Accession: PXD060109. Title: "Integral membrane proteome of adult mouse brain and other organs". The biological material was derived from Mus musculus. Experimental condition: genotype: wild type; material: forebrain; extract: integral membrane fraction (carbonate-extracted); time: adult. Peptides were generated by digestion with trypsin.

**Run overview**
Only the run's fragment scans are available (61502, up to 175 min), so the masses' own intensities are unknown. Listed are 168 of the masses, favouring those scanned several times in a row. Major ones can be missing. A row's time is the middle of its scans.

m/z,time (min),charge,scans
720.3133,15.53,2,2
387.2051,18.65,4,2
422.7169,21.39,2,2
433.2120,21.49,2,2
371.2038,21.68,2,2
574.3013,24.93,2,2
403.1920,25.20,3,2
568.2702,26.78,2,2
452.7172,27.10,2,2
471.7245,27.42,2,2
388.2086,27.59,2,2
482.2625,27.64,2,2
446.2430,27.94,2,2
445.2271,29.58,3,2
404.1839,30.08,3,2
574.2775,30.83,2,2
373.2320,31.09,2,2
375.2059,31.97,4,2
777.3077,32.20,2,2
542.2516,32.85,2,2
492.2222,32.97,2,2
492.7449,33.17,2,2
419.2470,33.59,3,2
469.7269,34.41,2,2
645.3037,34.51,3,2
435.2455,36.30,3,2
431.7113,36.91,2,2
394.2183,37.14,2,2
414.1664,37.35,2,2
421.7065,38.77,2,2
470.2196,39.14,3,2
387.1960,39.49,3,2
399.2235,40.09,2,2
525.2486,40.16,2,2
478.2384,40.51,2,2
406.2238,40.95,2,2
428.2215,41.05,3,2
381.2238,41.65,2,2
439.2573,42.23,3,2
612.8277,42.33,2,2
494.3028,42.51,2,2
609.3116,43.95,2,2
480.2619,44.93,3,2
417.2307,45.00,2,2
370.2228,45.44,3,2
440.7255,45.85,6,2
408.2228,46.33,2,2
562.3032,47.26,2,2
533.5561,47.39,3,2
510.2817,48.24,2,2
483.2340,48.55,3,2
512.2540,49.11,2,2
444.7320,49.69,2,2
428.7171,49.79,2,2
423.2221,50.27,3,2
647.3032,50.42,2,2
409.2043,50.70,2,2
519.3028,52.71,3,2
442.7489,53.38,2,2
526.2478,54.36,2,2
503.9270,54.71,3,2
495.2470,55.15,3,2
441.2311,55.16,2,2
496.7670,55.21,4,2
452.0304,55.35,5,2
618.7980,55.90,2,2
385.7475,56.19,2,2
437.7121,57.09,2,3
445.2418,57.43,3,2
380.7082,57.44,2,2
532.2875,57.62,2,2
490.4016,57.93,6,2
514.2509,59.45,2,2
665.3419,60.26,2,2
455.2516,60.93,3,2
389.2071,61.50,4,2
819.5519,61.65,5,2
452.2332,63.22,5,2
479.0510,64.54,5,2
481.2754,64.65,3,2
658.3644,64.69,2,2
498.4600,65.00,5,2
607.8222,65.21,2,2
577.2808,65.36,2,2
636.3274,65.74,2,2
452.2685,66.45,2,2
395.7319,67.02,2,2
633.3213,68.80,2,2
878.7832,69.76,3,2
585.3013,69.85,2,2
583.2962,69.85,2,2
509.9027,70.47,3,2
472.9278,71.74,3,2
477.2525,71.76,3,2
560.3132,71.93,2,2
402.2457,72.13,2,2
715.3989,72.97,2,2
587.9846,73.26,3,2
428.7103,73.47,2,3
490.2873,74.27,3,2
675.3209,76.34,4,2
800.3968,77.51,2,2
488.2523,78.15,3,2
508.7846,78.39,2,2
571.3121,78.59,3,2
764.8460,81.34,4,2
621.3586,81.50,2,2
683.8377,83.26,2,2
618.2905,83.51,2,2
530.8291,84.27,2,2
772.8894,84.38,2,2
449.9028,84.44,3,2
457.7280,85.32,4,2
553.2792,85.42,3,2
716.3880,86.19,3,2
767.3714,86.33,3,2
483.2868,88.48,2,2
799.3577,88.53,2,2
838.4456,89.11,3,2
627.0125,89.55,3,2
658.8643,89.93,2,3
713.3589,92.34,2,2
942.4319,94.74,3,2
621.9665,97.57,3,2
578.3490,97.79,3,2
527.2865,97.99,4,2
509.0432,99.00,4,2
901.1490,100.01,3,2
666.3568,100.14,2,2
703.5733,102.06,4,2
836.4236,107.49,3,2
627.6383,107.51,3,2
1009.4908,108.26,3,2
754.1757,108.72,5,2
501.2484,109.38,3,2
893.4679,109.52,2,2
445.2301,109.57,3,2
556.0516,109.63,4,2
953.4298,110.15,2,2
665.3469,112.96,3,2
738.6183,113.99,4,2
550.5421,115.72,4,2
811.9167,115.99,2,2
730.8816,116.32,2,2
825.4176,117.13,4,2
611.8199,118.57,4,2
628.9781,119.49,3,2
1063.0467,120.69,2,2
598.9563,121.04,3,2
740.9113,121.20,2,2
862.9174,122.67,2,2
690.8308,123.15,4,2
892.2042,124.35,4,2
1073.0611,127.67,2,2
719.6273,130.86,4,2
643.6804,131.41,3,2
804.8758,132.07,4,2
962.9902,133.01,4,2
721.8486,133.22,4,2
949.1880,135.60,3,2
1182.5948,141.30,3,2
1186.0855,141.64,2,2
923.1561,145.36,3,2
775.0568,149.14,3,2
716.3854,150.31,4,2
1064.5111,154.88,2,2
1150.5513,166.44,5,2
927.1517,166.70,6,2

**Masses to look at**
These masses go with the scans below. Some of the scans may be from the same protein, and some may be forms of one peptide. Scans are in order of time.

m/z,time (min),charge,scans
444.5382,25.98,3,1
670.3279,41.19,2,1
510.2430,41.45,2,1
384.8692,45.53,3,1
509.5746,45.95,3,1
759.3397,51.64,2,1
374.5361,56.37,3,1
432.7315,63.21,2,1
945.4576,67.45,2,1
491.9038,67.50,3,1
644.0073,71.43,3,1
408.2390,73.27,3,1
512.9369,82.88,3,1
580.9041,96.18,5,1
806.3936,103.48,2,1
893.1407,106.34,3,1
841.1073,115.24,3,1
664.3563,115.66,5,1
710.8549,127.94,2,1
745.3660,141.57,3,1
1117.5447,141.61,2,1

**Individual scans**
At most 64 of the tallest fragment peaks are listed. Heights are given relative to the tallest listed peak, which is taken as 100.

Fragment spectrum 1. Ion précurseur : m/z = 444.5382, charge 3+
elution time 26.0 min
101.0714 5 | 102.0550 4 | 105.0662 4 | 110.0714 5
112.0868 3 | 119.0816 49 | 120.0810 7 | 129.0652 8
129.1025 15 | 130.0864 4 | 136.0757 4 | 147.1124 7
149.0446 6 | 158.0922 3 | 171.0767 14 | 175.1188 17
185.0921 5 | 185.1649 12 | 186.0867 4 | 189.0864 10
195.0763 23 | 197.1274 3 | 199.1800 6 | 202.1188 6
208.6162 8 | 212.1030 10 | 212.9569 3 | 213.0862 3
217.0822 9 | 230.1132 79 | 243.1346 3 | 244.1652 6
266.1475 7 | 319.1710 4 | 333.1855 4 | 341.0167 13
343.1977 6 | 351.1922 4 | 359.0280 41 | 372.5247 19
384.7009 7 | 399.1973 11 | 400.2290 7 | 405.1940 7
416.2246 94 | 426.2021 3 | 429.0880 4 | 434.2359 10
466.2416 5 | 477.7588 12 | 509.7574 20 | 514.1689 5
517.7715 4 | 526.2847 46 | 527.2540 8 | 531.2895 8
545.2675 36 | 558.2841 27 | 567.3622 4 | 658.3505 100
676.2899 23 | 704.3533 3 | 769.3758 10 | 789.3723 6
Top candidate: TC[+57.0215]HDVTSPTGTR
How sure: fairly confident
Competing matches: none found
From: Thrombospondin type-1 domain-containing protein 7A (Thsd7a, Q69ZU6)
Matched peaks:
y1 175.1188
y3 333.1855
y4 434.2359
y5 531.2895
y5^2 266.1475
b4 514.1689
y1-17 158.0922
y4-18 416.2246
y4-18^2 208.6162
y10-17^2 527.2540
imm H 110.0714
imm R-17 112.0868

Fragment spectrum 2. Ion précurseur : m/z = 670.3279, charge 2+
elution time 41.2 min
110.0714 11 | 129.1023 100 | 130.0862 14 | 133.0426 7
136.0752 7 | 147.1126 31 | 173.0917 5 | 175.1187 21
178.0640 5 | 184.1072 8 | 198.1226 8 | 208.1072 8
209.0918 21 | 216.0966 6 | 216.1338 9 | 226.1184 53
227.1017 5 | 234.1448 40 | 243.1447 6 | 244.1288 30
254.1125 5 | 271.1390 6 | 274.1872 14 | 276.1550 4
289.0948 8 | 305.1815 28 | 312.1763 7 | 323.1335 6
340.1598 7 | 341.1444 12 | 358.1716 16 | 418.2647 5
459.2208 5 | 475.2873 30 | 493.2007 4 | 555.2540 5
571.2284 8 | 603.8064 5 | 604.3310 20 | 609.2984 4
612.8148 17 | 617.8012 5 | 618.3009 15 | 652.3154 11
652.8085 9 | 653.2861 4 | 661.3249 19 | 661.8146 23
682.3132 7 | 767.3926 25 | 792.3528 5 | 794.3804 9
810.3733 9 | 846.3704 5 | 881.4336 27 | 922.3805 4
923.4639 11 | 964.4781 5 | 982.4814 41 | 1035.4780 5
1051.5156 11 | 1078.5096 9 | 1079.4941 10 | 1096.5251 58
Top candidate: DKNTNYEGLASK
How sure: confident
Competing matches: none found
From: Diacylglycerol kinase epsilon (Dgke, Q9R1C6)
Matched peaks:
y1 147.1126
y2 234.1448
y3 305.1815
y4 418.2647
y5 475.2873
y6 604.3310
y7 767.3926
y8 881.4336
y9 982.4814
y10 1096.5251
y11^2 612.8148
b2 244.1288
b3 358.1716
b4 459.2208
b8 922.3805
b9 1035.4780
y1-18 129.1023
y1-17 130.0862
y9-18 964.4781
y10-18 1078.5096
y10-17 1079.4941
y11-18^2 603.8064
b2-18 226.1184
b2-17 227.1017
b3-18 340.1598
b3-17 341.1444
b5-18 555.2540
a2 216.1338
precursor-18^2 661.3249
precursor-17^2 661.8146
internal NT 216.0966
internal KN 243.1447
internal NTNY 493.2007
imm Y 136.0752

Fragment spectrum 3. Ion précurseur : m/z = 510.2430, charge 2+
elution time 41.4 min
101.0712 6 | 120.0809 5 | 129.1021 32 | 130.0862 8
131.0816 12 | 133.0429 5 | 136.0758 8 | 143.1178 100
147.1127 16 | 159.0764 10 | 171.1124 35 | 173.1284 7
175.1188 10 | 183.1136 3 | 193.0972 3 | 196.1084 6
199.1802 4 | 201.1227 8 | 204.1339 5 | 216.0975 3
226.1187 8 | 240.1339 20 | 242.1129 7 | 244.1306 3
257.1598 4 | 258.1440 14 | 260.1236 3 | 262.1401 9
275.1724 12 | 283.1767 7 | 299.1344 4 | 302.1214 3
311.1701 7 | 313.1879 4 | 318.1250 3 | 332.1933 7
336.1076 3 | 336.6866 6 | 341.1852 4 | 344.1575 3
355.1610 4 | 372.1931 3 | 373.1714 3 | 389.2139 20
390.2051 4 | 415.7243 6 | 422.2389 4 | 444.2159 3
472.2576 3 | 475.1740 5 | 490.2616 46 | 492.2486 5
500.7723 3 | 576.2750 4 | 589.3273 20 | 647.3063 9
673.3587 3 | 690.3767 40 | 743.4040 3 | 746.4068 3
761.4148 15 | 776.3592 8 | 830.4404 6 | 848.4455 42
Top candidate: [+27.9949]-SKEAWDAGK
How sure: fairly confident
Competing matches: none found
From: Acetyl-CoA acetyltransferase, mitochondrial (Acat1, Q8QZT1)
Matched peaks:
y1 147.1127
y2 204.1339
y3 275.1724
y4 390.2051
y5 576.2750
y6 647.3063
y7 776.3592
b2 244.1306
b3 373.1714
b4 444.2159
y1-18 129.1021
y1-17 130.0862
y3-18 257.1598
y3-17 258.1440
y4-18 372.1931
b2-18 226.1187
b3-18 355.1610

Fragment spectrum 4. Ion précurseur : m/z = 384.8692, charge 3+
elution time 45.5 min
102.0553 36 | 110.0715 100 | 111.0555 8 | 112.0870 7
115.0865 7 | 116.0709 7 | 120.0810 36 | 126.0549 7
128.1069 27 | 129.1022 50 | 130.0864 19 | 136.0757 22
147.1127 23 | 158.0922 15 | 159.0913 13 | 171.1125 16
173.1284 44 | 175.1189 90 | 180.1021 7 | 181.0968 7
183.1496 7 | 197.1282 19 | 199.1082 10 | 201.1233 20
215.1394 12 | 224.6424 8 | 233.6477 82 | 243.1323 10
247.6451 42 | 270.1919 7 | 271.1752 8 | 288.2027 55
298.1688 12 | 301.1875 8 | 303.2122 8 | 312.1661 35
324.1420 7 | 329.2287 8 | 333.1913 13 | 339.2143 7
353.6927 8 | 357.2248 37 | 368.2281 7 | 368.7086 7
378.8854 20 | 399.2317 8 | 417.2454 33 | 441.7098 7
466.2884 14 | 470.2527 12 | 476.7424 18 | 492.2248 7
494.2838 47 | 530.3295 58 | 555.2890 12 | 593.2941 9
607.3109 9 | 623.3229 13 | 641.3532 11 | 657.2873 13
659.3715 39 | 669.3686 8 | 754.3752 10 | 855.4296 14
Top candidate: VTPTFHHWK
How sure: confident
Competing matches: none found
From: Sprouty-related, EVH1 domain-containing protein 1 (Spred1, Q924S8)
Matched peaks:
y1 147.1127
y2 333.1913
y3 470.2527
y4 607.3109
y5 754.3752
y6 855.4296
y7^2 476.7424
b2 201.1233
y1-18 129.1022
y1-17 130.0864
a2 173.1284
imm H 110.0715
imm F 120.0810
imm W 159.0913
Apparently also in the isolation window: RLSHELELR/3 at m/z 384.89, with y1 175.1189, b2 270.1919, y2 288.2027, b3 357.2248, y3 417.2454, b4 494.2838, y4 530.3295, b5 623.3229, y5 659.3715

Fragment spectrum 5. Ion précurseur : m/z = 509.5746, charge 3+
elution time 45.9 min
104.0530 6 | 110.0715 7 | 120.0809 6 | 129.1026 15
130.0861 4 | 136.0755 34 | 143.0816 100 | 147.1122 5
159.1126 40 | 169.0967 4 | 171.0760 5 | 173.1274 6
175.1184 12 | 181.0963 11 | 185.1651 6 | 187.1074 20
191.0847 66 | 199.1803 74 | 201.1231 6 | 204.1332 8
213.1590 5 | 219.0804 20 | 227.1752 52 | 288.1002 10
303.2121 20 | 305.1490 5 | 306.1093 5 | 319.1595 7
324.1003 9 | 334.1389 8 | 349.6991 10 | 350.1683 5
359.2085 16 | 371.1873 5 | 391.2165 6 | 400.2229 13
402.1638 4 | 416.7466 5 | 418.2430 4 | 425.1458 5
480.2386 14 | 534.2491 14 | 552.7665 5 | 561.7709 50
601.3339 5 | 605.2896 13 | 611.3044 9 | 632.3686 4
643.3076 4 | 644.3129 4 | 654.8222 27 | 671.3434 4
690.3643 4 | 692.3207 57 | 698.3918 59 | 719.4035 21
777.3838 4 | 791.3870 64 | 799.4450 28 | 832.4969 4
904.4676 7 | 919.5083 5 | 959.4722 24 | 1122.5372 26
Top candidate: SMSVYC[+57.0215]TPNKPSR
How sure: confident
Competing matches: none found
From: Sarcoplasmic/endoplasmic reticulum calcium ATPase 2 (Atp2a2, O55143)
Matched peaks:
y1 175.1184
y3 359.2085
y5 601.3339
y6 698.3918
y6^2 349.6991
y7 799.4450
y7^2 400.2229
y8 959.4722
y8^2 480.2386
y9 1122.5372
y9^2 561.7709
y10^2 611.3044
y11^2 654.8222
b2 219.0804
b3 306.1093
y7-18^2 391.2165
y9-18^2 552.7665
b3-18 288.1002
a2 191.0847
internal SV-28 159.1126
internal SV-18 169.0967
internal SV 187.1074
internal YC[+57.0215] 324.1003
internal SVY 350.1683
internal YC[+57.0215]T 425.1458
imm M 104.0530
imm Y 136.0755

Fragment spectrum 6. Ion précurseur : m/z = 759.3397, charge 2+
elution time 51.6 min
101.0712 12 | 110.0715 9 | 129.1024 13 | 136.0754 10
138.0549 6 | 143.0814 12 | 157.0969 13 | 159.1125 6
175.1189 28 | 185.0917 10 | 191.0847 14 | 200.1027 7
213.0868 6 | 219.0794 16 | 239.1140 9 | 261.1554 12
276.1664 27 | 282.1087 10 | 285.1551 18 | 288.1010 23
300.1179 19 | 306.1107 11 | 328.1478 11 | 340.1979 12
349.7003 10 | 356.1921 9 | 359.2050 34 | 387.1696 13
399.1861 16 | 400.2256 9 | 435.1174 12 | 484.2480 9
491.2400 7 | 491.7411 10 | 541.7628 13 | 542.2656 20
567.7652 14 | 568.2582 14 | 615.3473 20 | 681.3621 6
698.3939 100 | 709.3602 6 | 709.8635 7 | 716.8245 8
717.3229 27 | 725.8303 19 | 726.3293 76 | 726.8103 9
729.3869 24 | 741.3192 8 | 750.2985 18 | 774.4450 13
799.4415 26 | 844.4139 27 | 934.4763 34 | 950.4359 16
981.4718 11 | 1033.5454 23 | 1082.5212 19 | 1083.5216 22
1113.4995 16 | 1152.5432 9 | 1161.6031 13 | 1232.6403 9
Against scan 5, the neutral mass is about 9.04 Da lighter. Shared peaks include scan 5's b2, b3, y1, y3, y6, y6^2, y7 and y7^2. Moved by the same mass: scan 5's y8 to 950.4359, y9 to 1113.4995.
Top candidate: SMSVYC[+47.9847]TPNKPSR
How sure: fairly confident
Competing matches: none found
From: Sarcoplasmic/endoplasmic reticulum calcium ATPase 2 (Atp2a2, O55143)
Matched peaks:
y1 175.1189
y3 359.2050
y6 698.3939
y6^2 349.7003
y7 799.4415
y7^2 400.2256
y8 950.4359
y9 1113.4995
b2 219.0794
b3 306.1107
y6-17 681.3621
b3-18 288.1010
b4-18 387.1696
a2 191.0847
internal PNK 340.1979
imm Y 136.0754

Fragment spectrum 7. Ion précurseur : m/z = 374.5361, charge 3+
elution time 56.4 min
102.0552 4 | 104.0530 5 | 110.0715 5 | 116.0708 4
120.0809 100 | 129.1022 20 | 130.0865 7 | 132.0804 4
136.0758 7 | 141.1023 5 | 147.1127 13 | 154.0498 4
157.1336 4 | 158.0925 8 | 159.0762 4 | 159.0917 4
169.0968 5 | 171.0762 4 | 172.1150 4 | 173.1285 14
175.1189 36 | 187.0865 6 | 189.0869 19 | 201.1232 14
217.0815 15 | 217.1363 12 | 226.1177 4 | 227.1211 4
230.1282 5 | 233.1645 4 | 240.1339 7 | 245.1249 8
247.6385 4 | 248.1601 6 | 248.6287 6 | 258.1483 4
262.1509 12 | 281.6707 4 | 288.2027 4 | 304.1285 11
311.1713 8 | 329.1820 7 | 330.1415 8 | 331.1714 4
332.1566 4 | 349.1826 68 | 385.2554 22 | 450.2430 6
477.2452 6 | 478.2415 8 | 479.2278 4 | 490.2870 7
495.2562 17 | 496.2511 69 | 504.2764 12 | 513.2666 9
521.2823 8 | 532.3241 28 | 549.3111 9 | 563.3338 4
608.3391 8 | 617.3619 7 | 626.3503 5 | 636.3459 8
Top candidate: EKAPSLFSSR
How sure: confident
Competing matches: none found
From: Diacylglycerol kinase epsilon (Dgke, Q9R1C6)
Matched peaks:
y1 175.1189
y2 262.1509
y3 349.1826
y4 496.2511
y4^2 248.6287
b2 258.1483
b3 329.1820
b5 513.2666
b6 626.3503
y1-17 158.0925
y2-17 245.1249
y3-18 331.1714
y3-17 332.1566
y4-18 478.2415
y4-17 479.2278
b2-18 240.1339
b3-18 311.1713
b5-18 495.2562
b6-18 608.3391
a1 102.0552
internal AP-28 141.1023
internal AP 169.0968
internal SL-28 173.1285
internal SL 201.1232
imm F 120.0809

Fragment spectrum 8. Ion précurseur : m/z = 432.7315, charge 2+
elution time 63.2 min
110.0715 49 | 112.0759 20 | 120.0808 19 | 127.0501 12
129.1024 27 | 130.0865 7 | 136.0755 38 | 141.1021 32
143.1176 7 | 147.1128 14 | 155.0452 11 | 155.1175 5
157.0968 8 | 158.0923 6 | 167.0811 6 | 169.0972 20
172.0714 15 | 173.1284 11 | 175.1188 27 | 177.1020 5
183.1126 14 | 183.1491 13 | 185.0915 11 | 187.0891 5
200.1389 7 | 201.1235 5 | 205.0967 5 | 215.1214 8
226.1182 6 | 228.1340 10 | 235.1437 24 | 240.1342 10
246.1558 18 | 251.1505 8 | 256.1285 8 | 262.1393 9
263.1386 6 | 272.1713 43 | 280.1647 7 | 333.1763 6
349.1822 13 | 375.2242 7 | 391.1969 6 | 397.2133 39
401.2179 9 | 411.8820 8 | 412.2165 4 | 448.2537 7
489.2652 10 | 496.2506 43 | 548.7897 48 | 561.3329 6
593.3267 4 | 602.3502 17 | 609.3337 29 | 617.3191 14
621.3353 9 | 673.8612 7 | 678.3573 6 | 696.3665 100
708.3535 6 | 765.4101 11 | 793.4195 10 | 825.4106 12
Relative to scan 7, the neutral mass is about 257.14 Da lighter. The peaks in common include scan 7's y1, y3 and y4. Moved by the same mass: scan 7's b5 to 256.1285 (b3 here).
Top candidate: APSLFSSR
How sure: confident
Competing matches: none found
From: Diacylglycerol kinase epsilon (Dgke, Q9R1C6)
Matched peaks:
y1 175.1188
y3 349.1822
y4 496.2506
y5 609.3337
y6 696.3665
y7 793.4195
y7^2 397.2133
b2 169.0972
b3 256.1285
y1-17 158.0923
y6-18 678.3573
a2 141.1021
a3 228.1340
imm F 120.0808

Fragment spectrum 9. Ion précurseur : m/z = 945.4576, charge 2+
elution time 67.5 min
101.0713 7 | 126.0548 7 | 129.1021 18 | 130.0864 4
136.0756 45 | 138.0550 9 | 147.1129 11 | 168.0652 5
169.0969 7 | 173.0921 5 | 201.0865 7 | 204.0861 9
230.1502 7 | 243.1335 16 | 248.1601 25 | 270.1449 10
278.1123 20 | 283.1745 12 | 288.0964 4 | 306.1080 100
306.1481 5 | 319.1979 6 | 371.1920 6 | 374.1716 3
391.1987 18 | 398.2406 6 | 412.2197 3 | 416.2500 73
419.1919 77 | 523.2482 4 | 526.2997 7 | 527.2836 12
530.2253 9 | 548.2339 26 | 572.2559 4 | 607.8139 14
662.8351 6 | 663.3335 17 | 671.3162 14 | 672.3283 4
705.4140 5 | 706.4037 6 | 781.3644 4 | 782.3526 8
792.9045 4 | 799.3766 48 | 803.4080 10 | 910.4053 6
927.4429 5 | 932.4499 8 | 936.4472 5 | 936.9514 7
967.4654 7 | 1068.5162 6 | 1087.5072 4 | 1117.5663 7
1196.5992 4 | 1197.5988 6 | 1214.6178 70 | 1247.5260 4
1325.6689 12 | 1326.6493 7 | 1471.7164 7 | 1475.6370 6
Top candidate: [+27.9949]-NYLEQPGKEC[+57.0215]VQPATK
How sure: fairly confident
Competing matches: none found
From: Sarcoplasmic/endoplasmic reticulum calcium ATPase 2 (Atp2a2, O55143)
Matched peaks:
y1 147.1129
y2 248.1601
y3 319.1979
y4 416.2500
y7 803.4080
y8 932.4499
y10 1117.5663
y11 1214.6178
y11^2 607.8139
y13 1471.7164
y14^2 792.9045
b2 306.1080
b3 419.1919
b4 548.2339
b9 1087.5072
b10 1247.5260
y1-18 129.1021
y1-17 130.0864
y2-18 230.1502
y4-18 398.2406
y5-18 526.2997
y5-17 527.2836
y11-18 1196.5992
y11-17 1197.5988
y12-18^2 662.8351
y12-17^2 663.3335
b2-18 288.0964
b4-18 530.2253
a2 278.1123
a3 391.1987
precursor-18^2 936.4472
internal PA 169.0969
internal AT 173.0921
internal LE 243.1335
internal PAT 270.1449
internal PGK 283.1745
internal LEQ 371.1920
internal PGKE 412.2197
internal PGKEC[+57.0215]V 671.3162
imm Q 101.0713
imm Y 136.0756
precursor-18^2 13C 936.9514

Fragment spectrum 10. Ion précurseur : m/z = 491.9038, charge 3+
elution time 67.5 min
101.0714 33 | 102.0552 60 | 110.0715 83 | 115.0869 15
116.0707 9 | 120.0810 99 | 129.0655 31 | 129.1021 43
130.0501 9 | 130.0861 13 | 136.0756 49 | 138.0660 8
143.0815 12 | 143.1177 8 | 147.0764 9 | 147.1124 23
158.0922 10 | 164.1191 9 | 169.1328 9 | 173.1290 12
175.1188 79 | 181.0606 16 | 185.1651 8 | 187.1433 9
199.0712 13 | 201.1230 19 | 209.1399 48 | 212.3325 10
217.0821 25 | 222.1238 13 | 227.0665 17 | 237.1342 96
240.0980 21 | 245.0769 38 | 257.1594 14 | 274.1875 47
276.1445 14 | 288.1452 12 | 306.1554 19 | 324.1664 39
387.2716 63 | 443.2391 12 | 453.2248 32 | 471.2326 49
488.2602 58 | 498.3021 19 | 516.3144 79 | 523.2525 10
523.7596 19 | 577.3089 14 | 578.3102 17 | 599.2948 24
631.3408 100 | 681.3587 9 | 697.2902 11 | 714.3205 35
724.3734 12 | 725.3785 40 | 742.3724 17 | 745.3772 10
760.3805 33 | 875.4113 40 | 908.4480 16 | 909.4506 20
Top candidate: HVSFQDEDEIVR
How sure: confident
Competing matches: none found
From: Sprouty-related, EVH1 domain-containing protein 1 (Spred1, Q924S8)
Matched peaks:
y1 175.1188
y2 274.1875
y3 387.2716
y4 516.3144
y5 631.3408
y6 760.3805
y7 875.4113
b2 237.1342
b3 324.1664
b4 471.2326
b5 599.2948
b6 714.3205
y1-17 158.0922
y2-17 257.1594
y4-18 498.3021
y6-18 742.3724
b3-18 306.1554
b4-18 453.2248
b6-17 697.2902
a2 209.1399
a4 443.2391
internal DE-28 217.0821
internal DE-18 227.0665
internal DE 245.0769
imm Q 101.0714
imm E 102.0552
imm H 110.0715
imm F 120.0810

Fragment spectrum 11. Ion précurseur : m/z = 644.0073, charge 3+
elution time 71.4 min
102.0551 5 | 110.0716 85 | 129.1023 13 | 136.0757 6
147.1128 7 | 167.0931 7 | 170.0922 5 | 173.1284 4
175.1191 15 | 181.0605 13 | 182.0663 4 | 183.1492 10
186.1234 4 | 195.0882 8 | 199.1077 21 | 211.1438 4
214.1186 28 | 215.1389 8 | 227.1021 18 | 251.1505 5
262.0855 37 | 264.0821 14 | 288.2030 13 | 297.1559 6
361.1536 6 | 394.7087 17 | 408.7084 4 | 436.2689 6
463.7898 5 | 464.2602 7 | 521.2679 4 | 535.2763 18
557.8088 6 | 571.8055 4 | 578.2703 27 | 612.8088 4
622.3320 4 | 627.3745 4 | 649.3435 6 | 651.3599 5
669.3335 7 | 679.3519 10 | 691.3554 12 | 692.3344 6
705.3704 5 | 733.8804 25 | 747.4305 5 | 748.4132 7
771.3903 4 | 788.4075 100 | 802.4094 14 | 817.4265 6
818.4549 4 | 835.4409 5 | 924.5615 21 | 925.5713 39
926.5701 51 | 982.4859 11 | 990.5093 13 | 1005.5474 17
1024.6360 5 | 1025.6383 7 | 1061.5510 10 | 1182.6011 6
Top candidate: VNIHGGAVSLGHPIGMSGAR
How sure: confident
Competing matches: none found
From: Acetyl-CoA acetyltransferase, mitochondrial (Acat1, Q8QZT1)
Matched peaks:
y1 175.1191
y6 578.2703
y7 691.3554
y8 788.4075
y8^2 394.7087
y10 982.4859
y12 1182.6011
y15^2 705.3704
y16^2 733.8804
y17^2 802.4094
y17^3 535.2763
b2 214.1186
b4 464.2602
b7 649.3435
b8 748.4132
b9 835.4409
b11 1005.5474
b12^2 571.8055
b9-18 817.4265
a2 186.1234
a4 436.2689
internal HG-28 167.0931
internal PI-28 183.1492
internal HG 195.0882
internal PI 211.1438
internal IH 251.1505
imm H 110.0716

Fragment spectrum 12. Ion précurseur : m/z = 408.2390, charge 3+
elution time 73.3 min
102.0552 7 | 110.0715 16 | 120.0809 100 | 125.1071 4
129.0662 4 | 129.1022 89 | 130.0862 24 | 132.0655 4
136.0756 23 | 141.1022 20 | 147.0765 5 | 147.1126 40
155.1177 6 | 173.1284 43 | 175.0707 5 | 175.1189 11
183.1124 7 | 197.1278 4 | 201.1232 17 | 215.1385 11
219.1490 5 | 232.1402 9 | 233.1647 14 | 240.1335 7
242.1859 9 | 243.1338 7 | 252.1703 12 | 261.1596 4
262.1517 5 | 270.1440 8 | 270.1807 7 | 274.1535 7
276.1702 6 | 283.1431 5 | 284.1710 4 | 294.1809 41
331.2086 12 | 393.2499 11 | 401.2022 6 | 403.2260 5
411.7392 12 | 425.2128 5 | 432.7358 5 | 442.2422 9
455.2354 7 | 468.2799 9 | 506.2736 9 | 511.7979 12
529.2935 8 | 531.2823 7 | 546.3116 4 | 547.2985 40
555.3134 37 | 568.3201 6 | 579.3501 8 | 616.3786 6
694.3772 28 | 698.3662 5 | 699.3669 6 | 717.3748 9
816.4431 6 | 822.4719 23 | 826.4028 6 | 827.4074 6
Top candidate: LSSLKDSVVFK
How sure: confident
Competing matches: none found
From: Sprouty-related, EVH1 domain-containing protein 1 (Spred1, Q924S8)
Matched peaks:
y1 147.1126
y2 294.1809
y3 393.2499
y3^2 197.1278
y5 579.3501
y6 694.3772
y7 822.4719
y7^2 411.7392
y8^2 468.2799
y9^2 511.7979
y10^2 555.3134
b2 201.1232
y1-18 129.1022
y1-17 130.0862
y2-18 276.1702
y7-17^2 403.2260
y10-18^2 546.3116
b2-18 183.1124
b3-18 270.1440
a2 173.1284
internal SS-28 147.0765
internal SS 175.0707
internal LK 242.1859
internal DSVV 401.2022
imm F 120.0809

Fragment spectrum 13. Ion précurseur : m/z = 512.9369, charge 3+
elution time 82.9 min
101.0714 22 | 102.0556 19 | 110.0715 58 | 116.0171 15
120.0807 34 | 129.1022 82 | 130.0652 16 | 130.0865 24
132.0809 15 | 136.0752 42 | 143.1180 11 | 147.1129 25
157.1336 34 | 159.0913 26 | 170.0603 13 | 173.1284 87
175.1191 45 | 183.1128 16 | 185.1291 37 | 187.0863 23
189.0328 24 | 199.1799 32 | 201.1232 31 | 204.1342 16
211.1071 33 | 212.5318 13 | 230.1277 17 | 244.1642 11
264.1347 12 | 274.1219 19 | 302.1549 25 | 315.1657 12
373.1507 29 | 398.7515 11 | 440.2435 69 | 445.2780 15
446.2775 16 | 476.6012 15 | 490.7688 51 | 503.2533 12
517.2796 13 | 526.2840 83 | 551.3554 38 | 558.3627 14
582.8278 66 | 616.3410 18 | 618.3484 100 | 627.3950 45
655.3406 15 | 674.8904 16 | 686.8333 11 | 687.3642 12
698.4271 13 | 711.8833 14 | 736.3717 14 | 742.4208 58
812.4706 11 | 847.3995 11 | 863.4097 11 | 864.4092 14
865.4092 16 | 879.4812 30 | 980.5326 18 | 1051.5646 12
Top candidate: [+27.9949]-C[+57.0215]LALATHDNPLKR
How sure: fairly confident
Competing matches: none found
From: Sarcoplasmic/endoplasmic reticulum calcium ATPase 2 (Atp2a2, O55143)
Matched peaks:
y1 175.1191
y5 627.3950
y6 742.4208
y7 879.4812
y7^2 440.2435
y8 980.5326
y8^2 490.7688
y9 1051.5646
y9^2 526.2840
y10^2 582.8278
y11^2 618.3484
y12^2 674.8904
b1 189.0328
b3 373.1507
y9-18^2 517.2796
a2 274.1219
internal LA-28 157.1336
internal LA 185.1291
imm H 110.0715

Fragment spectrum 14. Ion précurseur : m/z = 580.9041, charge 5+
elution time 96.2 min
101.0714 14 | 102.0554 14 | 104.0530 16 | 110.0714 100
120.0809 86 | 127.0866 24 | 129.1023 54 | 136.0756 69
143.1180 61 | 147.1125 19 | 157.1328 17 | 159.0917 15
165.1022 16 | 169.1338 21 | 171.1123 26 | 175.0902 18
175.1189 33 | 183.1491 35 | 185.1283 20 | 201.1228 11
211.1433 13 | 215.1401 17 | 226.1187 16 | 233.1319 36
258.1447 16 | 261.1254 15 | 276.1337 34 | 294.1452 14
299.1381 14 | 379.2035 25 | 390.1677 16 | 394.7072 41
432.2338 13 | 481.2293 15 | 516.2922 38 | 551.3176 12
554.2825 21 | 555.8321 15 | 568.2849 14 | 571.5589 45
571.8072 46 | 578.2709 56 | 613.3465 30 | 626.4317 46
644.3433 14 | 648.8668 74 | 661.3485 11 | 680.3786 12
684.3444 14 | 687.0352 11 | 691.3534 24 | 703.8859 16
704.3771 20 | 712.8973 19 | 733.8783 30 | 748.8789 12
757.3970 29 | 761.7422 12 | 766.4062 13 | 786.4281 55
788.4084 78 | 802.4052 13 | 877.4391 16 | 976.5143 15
Relative to scan 11, this peptide measures about 970.48 Da heavier. The peaks in common include that scan's y1, y6, y7, y8, y8^2, y16^2 and y17^2.
Top candidate: M[+15.9949]LEIDPQKVNIHGGAVSLGHPIGMSGAR
How sure: fairly confident
Competing matches: none found
From: Acetyl-CoA acetyltransferase, mitochondrial (Acat1, Q8QZT1)
Matched peaks:
y1 175.1189
y6 578.2709
y7 691.3534
y8 788.4084
y8^2 394.7072
y16^2 733.8783
y17^2 802.4052
y23^3 761.7422
b2 261.1254
b3 390.1677
b5-64 554.2825
a2 233.1319
internal AVS 258.1447
imm Q 101.0714
imm E 102.0554
imm M 104.0530
imm H 110.0714

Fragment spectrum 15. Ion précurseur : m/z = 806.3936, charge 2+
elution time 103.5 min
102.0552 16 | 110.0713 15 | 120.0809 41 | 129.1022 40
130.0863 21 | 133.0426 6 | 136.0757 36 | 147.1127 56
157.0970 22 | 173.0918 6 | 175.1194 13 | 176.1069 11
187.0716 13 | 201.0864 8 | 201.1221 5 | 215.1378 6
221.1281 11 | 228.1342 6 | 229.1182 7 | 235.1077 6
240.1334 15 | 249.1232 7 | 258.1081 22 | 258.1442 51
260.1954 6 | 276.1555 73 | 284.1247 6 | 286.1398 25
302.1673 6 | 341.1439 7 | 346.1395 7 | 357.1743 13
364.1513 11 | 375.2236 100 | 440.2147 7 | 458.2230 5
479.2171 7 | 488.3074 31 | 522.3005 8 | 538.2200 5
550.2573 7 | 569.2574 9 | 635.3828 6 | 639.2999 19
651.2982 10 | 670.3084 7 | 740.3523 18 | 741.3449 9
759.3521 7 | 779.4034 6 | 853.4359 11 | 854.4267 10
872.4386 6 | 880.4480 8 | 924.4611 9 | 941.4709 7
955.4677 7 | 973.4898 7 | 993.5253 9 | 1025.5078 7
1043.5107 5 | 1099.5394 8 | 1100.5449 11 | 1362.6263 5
Top candidate: VGEATETALTC[+47.9847]LVEK
How sure: fairly confident
Competing matches: none found
From: Sarcoplasmic/endoplasmic reticulum calcium ATPase 2 (Atp2a2, O55143) (or a close relative)
Matched peaks:
y1 147.1127
y2 276.1555
y3 375.2236
y4 488.3074
y5 639.2999
y6 740.3523
y7 853.4359
y8 924.4611
y9 1025.5078
b2 157.0970
b3 286.1398
b4 357.1743
b5 458.2230
b8 759.3521
b9 872.4386
b10 973.4898
y1-17 130.0863
b5-18 440.2147
b6-18 569.2574
b7-18 670.3084
b8-18 741.3449
b9-18 854.4267
b10-18 955.4677
a2 129.1022
a3 258.1442
internal AT 173.0918
internal GE 187.0716
internal EA 201.0864
internal VE-28 201.1221
internal LT 215.1378
internal VE 229.1182
internal GEA 258.1081
internal C[+47.9847]LV 364.1513
internal LTC[+47.9847]L 479.2171
imm E 102.0552

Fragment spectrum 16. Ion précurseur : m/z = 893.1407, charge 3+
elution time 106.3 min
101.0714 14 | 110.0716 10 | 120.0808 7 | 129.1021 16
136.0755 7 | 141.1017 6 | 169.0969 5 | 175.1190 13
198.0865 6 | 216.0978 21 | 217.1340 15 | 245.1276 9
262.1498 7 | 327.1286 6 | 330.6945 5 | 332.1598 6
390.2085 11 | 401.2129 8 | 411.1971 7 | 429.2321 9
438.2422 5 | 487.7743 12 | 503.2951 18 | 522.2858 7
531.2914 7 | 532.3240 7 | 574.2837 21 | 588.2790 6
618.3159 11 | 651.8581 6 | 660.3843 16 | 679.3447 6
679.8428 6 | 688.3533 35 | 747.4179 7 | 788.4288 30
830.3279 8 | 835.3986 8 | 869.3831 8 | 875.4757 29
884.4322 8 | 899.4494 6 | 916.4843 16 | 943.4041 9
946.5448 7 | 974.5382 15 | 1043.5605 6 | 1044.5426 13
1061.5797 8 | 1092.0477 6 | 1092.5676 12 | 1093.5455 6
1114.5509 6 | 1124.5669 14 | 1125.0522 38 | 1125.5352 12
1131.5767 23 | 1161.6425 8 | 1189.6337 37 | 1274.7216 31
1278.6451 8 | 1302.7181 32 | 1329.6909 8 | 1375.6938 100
Top candidate: RVYLQSQVSQIPFSQQGLDIQSR
How sure: confident
Competing matches: none found
From: Sprouty-related, EVH1 domain-containing protein 1 (Spred1, Q924S8)
Matched peaks:
y1 175.1190
y2 262.1498
y3 390.2085
y4 503.2951
y5 618.3159
y7 788.4288
y8 916.4843
y9 1044.5426
y10 1131.5767
y11 1278.6451
y12 1375.6938
y12^2 688.3533
b4 532.3240
b5 660.3843
b5^2 330.6945
b6 747.4179
b7 875.4757
b7^2 438.2422
b8 974.5382
b8^2 487.7743
b9 1061.5797
b9^2 531.2914
b10 1189.6337
b11 1302.7181
b11^2 651.8581
y2-17 245.1276
y8-17 899.4494
y10-17 1114.5509
y12-18^2 679.3447
y12-17^2 679.8428
b2-17^2 120.0808
b7-18^2 429.2321
b9-18 1043.5605
b9-18^2 522.2858
a8 946.5448
a10 1161.6425
a11 1274.7216
internal QS-18 198.0865
internal QS 216.0978
internal PFS 332.1598
internal PFSQQ 588.2790
imm Q 101.0714
imm Y 136.0755

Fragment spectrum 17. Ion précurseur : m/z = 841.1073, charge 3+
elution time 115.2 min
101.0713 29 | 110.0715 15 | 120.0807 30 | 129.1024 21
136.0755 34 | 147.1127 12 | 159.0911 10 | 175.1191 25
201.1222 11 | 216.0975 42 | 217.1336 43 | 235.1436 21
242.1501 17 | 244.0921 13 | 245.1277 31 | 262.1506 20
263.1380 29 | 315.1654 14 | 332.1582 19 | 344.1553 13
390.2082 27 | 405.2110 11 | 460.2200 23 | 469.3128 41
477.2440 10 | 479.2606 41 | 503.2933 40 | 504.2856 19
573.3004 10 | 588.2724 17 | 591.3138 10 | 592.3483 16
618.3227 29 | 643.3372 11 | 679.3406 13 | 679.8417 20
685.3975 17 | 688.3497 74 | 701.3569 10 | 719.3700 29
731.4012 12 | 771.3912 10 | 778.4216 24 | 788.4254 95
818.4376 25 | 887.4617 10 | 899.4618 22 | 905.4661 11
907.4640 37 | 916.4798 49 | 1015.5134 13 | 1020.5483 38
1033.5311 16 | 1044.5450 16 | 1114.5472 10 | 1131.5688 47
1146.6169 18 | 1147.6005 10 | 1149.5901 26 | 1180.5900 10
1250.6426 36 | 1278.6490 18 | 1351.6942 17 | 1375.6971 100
Against scan 16, this peptide measures about 156.10 Da lighter. Shared peaks include that scan's y5, y7, y8, y9, y10, y11, y12 and y12^2. Moved by the same mass: scan 16's b5 to 504.2856 (b4 here), b6 to 591.3138 (b5 here), b7 to 719.3700 (b6 here), b8 to 818.4376 (b7 here), b9 to 905.4661 (b8 here).
Top candidate: VYLQSQVSQIPFSQQGLDIQSR
How sure: confident
Competing matches: none found
From: Sprouty-related, EVH1 domain-containing protein 1 (Spred1, Q924S8)
Matched peaks:
y1 175.1191
y2 262.1506
y3 390.2082
y4 503.2933
y5 618.3227
y6 731.4012
y7 788.4254
y8 916.4798
y9 1044.5450
y10 1131.5688
y11 1278.6490
y12 1375.6971
y12^2 688.3497
b2 263.1380
b4 504.2856
b5 591.3138
b6 719.3700
b7 818.4376
b8 905.4661
b9 1033.5311
b10 1146.6169
y7-17 771.3912
y8-17 899.4618
y10-17 1114.5472
y12-18^2 679.3406
y12-17^2 679.8417
b2-18 245.1277
b5-18 573.3004
b6-18 701.3569
b8-18 887.4617
b9-18 1015.5134
a2 235.1436
internal QS 216.0975
internal LQ 242.1501
internal SQV 315.1654
internal PFS 332.1582
internal QSQ 344.1553
internal YLQ 405.2110
internal PFSQ 460.2200
imm Q 101.0713
imm F 120.0807
imm Y 136.0755

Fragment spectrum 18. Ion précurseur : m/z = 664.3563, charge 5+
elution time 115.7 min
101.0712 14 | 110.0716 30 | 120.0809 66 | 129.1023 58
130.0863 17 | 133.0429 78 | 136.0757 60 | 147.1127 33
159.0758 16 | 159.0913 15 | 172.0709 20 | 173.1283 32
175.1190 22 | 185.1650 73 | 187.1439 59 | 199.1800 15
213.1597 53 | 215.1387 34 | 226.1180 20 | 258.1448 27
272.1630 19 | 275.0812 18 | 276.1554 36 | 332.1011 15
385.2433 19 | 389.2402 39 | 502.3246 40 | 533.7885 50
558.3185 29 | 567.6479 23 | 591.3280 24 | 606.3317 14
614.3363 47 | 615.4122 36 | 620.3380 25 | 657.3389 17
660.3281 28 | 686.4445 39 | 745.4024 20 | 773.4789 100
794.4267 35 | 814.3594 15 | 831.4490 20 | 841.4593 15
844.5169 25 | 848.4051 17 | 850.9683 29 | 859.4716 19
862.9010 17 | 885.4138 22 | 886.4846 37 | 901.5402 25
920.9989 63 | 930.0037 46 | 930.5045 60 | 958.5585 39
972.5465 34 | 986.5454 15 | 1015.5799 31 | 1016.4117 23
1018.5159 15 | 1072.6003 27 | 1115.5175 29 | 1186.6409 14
Top candidate: IVVHMAHALKPGEFGLASIC[+57.0215]NGGGGASALLIEK
How sure: confident
Competing matches: none found
From: Acetyl-CoA acetyltransferase, mitochondrial (Acat1, Q8QZT1)
Matched peaks:
y1 147.1127
y2 276.1554
y3 389.2402
y4 502.3246
y5 615.4122
y6 686.4445
y7 773.4789
y8 844.5169
y9 901.5402
y10 958.5585
y11 1015.5799
y12 1072.6003
y13 1186.6409
b2 213.1597
b9 972.5465
b15^2 794.4267
b16^2 850.9683
b16^3 567.6479
b17^2 886.4846
b17^3 591.3280
b18^2 930.0037
b18^3 620.3380
b19^2 986.5454
y1-18 129.1023
y1-17 130.0863
y2-18 258.1448
b18-18^2 920.9989
a2 185.1650
internal AS 159.0758
internal NG 172.0709
internal LAS 272.1630
internal C[+57.0215]N 275.0812
internal C[+57.0215]NG 332.1011
internal LASI 385.2433
imm H 110.0716
imm F 120.0809
imm C(cam) 133.0429
b18^2 13C 930.5045

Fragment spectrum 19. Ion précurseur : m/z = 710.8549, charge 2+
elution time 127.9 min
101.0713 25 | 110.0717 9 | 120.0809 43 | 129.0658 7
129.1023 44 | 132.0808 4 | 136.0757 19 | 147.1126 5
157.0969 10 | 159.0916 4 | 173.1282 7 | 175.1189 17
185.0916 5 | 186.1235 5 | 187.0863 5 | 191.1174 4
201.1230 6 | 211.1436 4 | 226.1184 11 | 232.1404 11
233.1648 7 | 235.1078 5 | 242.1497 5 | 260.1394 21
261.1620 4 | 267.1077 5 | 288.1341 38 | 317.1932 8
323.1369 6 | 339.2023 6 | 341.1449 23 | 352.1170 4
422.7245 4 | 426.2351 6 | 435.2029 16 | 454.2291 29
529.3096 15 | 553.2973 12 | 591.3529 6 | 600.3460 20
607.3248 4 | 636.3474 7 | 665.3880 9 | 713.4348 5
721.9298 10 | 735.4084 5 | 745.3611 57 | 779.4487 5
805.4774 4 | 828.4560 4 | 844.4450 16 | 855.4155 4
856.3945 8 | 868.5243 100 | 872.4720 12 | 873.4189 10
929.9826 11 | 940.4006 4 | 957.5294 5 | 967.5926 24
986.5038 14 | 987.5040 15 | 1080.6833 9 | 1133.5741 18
Top candidate: TWFLQPFGPDGR
How sure: confident
Competing matches: none found
From: Thrombospondin type-1 domain-containing protein 7A (Thsd7a, Q69ZU6)
Matched peaks:
y1 175.1189
y2 232.1404
y7 745.3611
y8 873.4189
y9 986.5038
y10 1133.5741
b2 288.1341
b3 435.2029
y8-18 855.4155
y8-17 856.3945
a2 260.1394
internal LQP 339.2023
imm Q 101.0713
imm F 120.0809
imm W 159.0916
y9 13C 987.5040
Apparently also in the isolation window: DPQLVPILIDAAR/2 at m/z 710.91, with y3 317.1932, b3 341.1449, b4 454.2291, b5 553.2973, y8 868.5243, y9 967.5926, y10 1080.6833

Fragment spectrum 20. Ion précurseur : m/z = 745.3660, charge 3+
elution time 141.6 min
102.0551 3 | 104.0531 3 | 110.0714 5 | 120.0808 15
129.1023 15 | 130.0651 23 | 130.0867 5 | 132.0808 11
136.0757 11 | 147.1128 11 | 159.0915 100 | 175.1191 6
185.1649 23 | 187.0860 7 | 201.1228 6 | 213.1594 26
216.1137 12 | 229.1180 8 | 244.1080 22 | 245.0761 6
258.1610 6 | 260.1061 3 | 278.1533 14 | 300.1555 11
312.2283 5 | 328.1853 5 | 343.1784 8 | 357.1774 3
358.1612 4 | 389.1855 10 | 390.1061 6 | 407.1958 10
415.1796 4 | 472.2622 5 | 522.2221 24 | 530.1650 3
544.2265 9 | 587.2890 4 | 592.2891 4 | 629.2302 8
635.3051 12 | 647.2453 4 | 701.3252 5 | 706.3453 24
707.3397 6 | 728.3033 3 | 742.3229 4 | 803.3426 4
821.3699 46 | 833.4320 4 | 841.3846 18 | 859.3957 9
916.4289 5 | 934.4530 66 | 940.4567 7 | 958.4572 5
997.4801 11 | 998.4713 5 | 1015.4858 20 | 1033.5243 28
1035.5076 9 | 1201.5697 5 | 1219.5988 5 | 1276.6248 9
Top candidate: VLVC[+57.0215]GGDGTVGWVLDAIDEMK
How sure: confident
Competing matches: none found
From: Diacylglycerol kinase epsilon (Dgke, Q9R1C6)
Matched peaks:
y1 147.1128
y2 278.1533
y3 407.1958
y4 522.2221
y5 635.3051
y6 706.3453
y7 821.3699
y8 934.4530
y9 1033.5243
y10 1219.5988
y11 1276.6248
b2 213.1594
b3 312.2283
b4 472.2622
b7 701.3252
b9 859.3957
b10 958.4572
b11 1015.4858
b12 1201.5697
y1-18 129.1023
y1-17 130.0867
y3-18 389.1855
b9-18 841.3846
b10-18 940.4567
b11-18 997.4801
a2 185.1649
internal TV 201.1228
internal GW-28 216.1137
internal LD 229.1180
internal GW 244.1080
internal DE 245.0761
internal VC[+57.0215] 260.1061
internal LDA 300.1555
internal VLD 328.1853
internal VGW 343.1784
internal IDE 358.1612
internal C[+57.0215]GGD 390.1061
internal DAID 415.1796
imm E 102.0551
imm M 104.0531
imm W 159.0915

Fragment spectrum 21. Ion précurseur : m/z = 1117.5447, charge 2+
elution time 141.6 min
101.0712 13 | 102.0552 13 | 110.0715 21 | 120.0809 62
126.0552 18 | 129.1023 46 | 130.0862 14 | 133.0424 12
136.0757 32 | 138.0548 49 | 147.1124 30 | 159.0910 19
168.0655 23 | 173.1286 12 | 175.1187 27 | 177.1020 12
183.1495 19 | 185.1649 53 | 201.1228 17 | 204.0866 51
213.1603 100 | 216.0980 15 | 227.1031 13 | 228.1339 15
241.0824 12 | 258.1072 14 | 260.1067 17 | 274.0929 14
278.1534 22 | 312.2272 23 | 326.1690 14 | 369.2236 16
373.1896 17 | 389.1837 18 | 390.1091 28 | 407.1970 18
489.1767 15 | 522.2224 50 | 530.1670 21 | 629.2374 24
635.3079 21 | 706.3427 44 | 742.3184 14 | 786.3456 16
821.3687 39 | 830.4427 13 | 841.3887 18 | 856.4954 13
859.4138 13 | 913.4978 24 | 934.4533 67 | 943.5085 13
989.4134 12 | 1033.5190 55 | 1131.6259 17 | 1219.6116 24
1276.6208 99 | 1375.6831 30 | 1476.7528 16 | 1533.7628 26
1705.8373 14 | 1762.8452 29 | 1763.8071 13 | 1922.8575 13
The same neutral mass as scan 20, at another charge and at about the same time. Shared peaks include scan 20's y4, y5, y6, y7, y8, y9, y10 and y11.
Top candidate: VLVC[+57.0215]GGDGTVGWVLDAIDEMK
How sure: confident
Competing matches: none found
From: Diacylglycerol kinase epsilon (Dgke, Q9R1C6)
Matched peaks:
y1 147.1124
y2 278.1534
y3 407.1970
y4 522.2224
y5 635.3079
y6 706.3427
y7 821.3687
y8 934.4533
y9 1033.5190
y10 1219.6116
y11 1276.6208
y12 1375.6831
y13 1476.7528
y14 1533.7628
y16 1705.8373
y17 1762.8452
y18 1922.8575
b2 213.1603
b3 312.2272
y1-18 129.1023
y1-17 130.0862
y3-18 389.1837
b9-18 841.3887
a2 185.1649
internal TV-28 173.1286
internal TV 201.1228
internal VC[+57.0215] 260.1067
internal LVC[+57.0215] 373.1896
internal C[+57.0215]GGD 390.1091
imm E 102.0552
imm C(cam) 133.0424
imm W 159.0910

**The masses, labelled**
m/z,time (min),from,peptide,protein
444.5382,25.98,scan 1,TC[+57.0215]HDVTSPTGTR,Thsd7a
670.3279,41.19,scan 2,DKNTNYEGLASK,Dgke
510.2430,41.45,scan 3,[+27.9949]-SKEAWDAGK,Acat1
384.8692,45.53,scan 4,VTPTFHHWK,Spred1
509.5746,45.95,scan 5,SMSVYC[+57.0215]TPNKPSR,Atp2a2
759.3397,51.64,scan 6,SMSVYC[+47.9847]TPNKPSR,Atp2a2
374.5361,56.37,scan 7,EKAPSLFSSR,Dgke
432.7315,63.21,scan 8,APSLFSSR,Dgke
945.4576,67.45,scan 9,[+27.9949]-NYLEQPGKEC[+57.0215]VQPATK,Atp2a2
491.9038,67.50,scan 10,HVSFQDEDEIVR,Spred1
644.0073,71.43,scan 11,VNIHGGAVSLGHPIGMSGAR,Acat1
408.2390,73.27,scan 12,LSSLKDSVVFK,Spred1
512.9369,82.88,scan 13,[+27.9949]-C[+57.0215]LALATHDNPLKR,Atp2a2
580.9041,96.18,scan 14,M[+15.9949]LEIDPQKVNIHGGAVSLGHPIGMSGAR,Acat1
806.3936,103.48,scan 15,VGEATETALTC[+47.9847]LVEK,Atp2a2 (or a close relative)
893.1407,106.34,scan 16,RVYLQSQVSQIPFSQQGLDIQSR,Spred1
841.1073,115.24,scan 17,VYLQSQVSQIPFSQQGLDIQSR,Spred1
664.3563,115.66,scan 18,IVVHMAHALKPGEFGLASIC[+57.0215]NGGGGASALLIEK,Acat1
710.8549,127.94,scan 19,TWFLQPFGPDGR,Thsd7a
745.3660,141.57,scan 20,VLVC[+57.0215]GGDGTVGWVLDAIDEMK,Dgke
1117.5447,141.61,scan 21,VLVC[+57.0215]GGDGTVGWVLDAIDEMK,Dgke

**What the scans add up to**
- Scans 1 and 19: 2 peptides of Thrombospondin type-1 domain-containing protein 7A (Thsd7a, Q69ZU6). These scans cover residues 364-375 and 1580-1591 of its 1645 residues.
- Scans 2, 7, 8, 20 and 21: 4 peptides of Diacylglycerol kinase epsilon (Dgke, Q9R1C6). These scans cover residues 198-209, 271-291 and 388-397 of its 564 residues.
- Scans 3, 11, 14 and 18: 4 peptides of Acetyl-CoA acetyltransferase, mitochondrial (Acat1, Q8QZT1). These scans cover residues 219-227 and 363-423 of its 424 residues.
- Scans 4, 10, 12, 16 and 17: 5 peptides of Sprouty-related, EVH1 domain-containing protein 1 (Spred1, Q924S8). These scans cover residues 85-93, 186-208, 237-248 and 303-313 of its 444 residues.
- Scans 5, 6, 9, 13 and 15: 4 peptides of Sarcoplasmic/endoplasmic reticulum calcium ATPase 2 (Atp2a2, O55143). These scans cover residues 437-451, 493-505, 560-572 and 989-1004 of its 1044 residues. 1 of the peptides could also come from a close relative.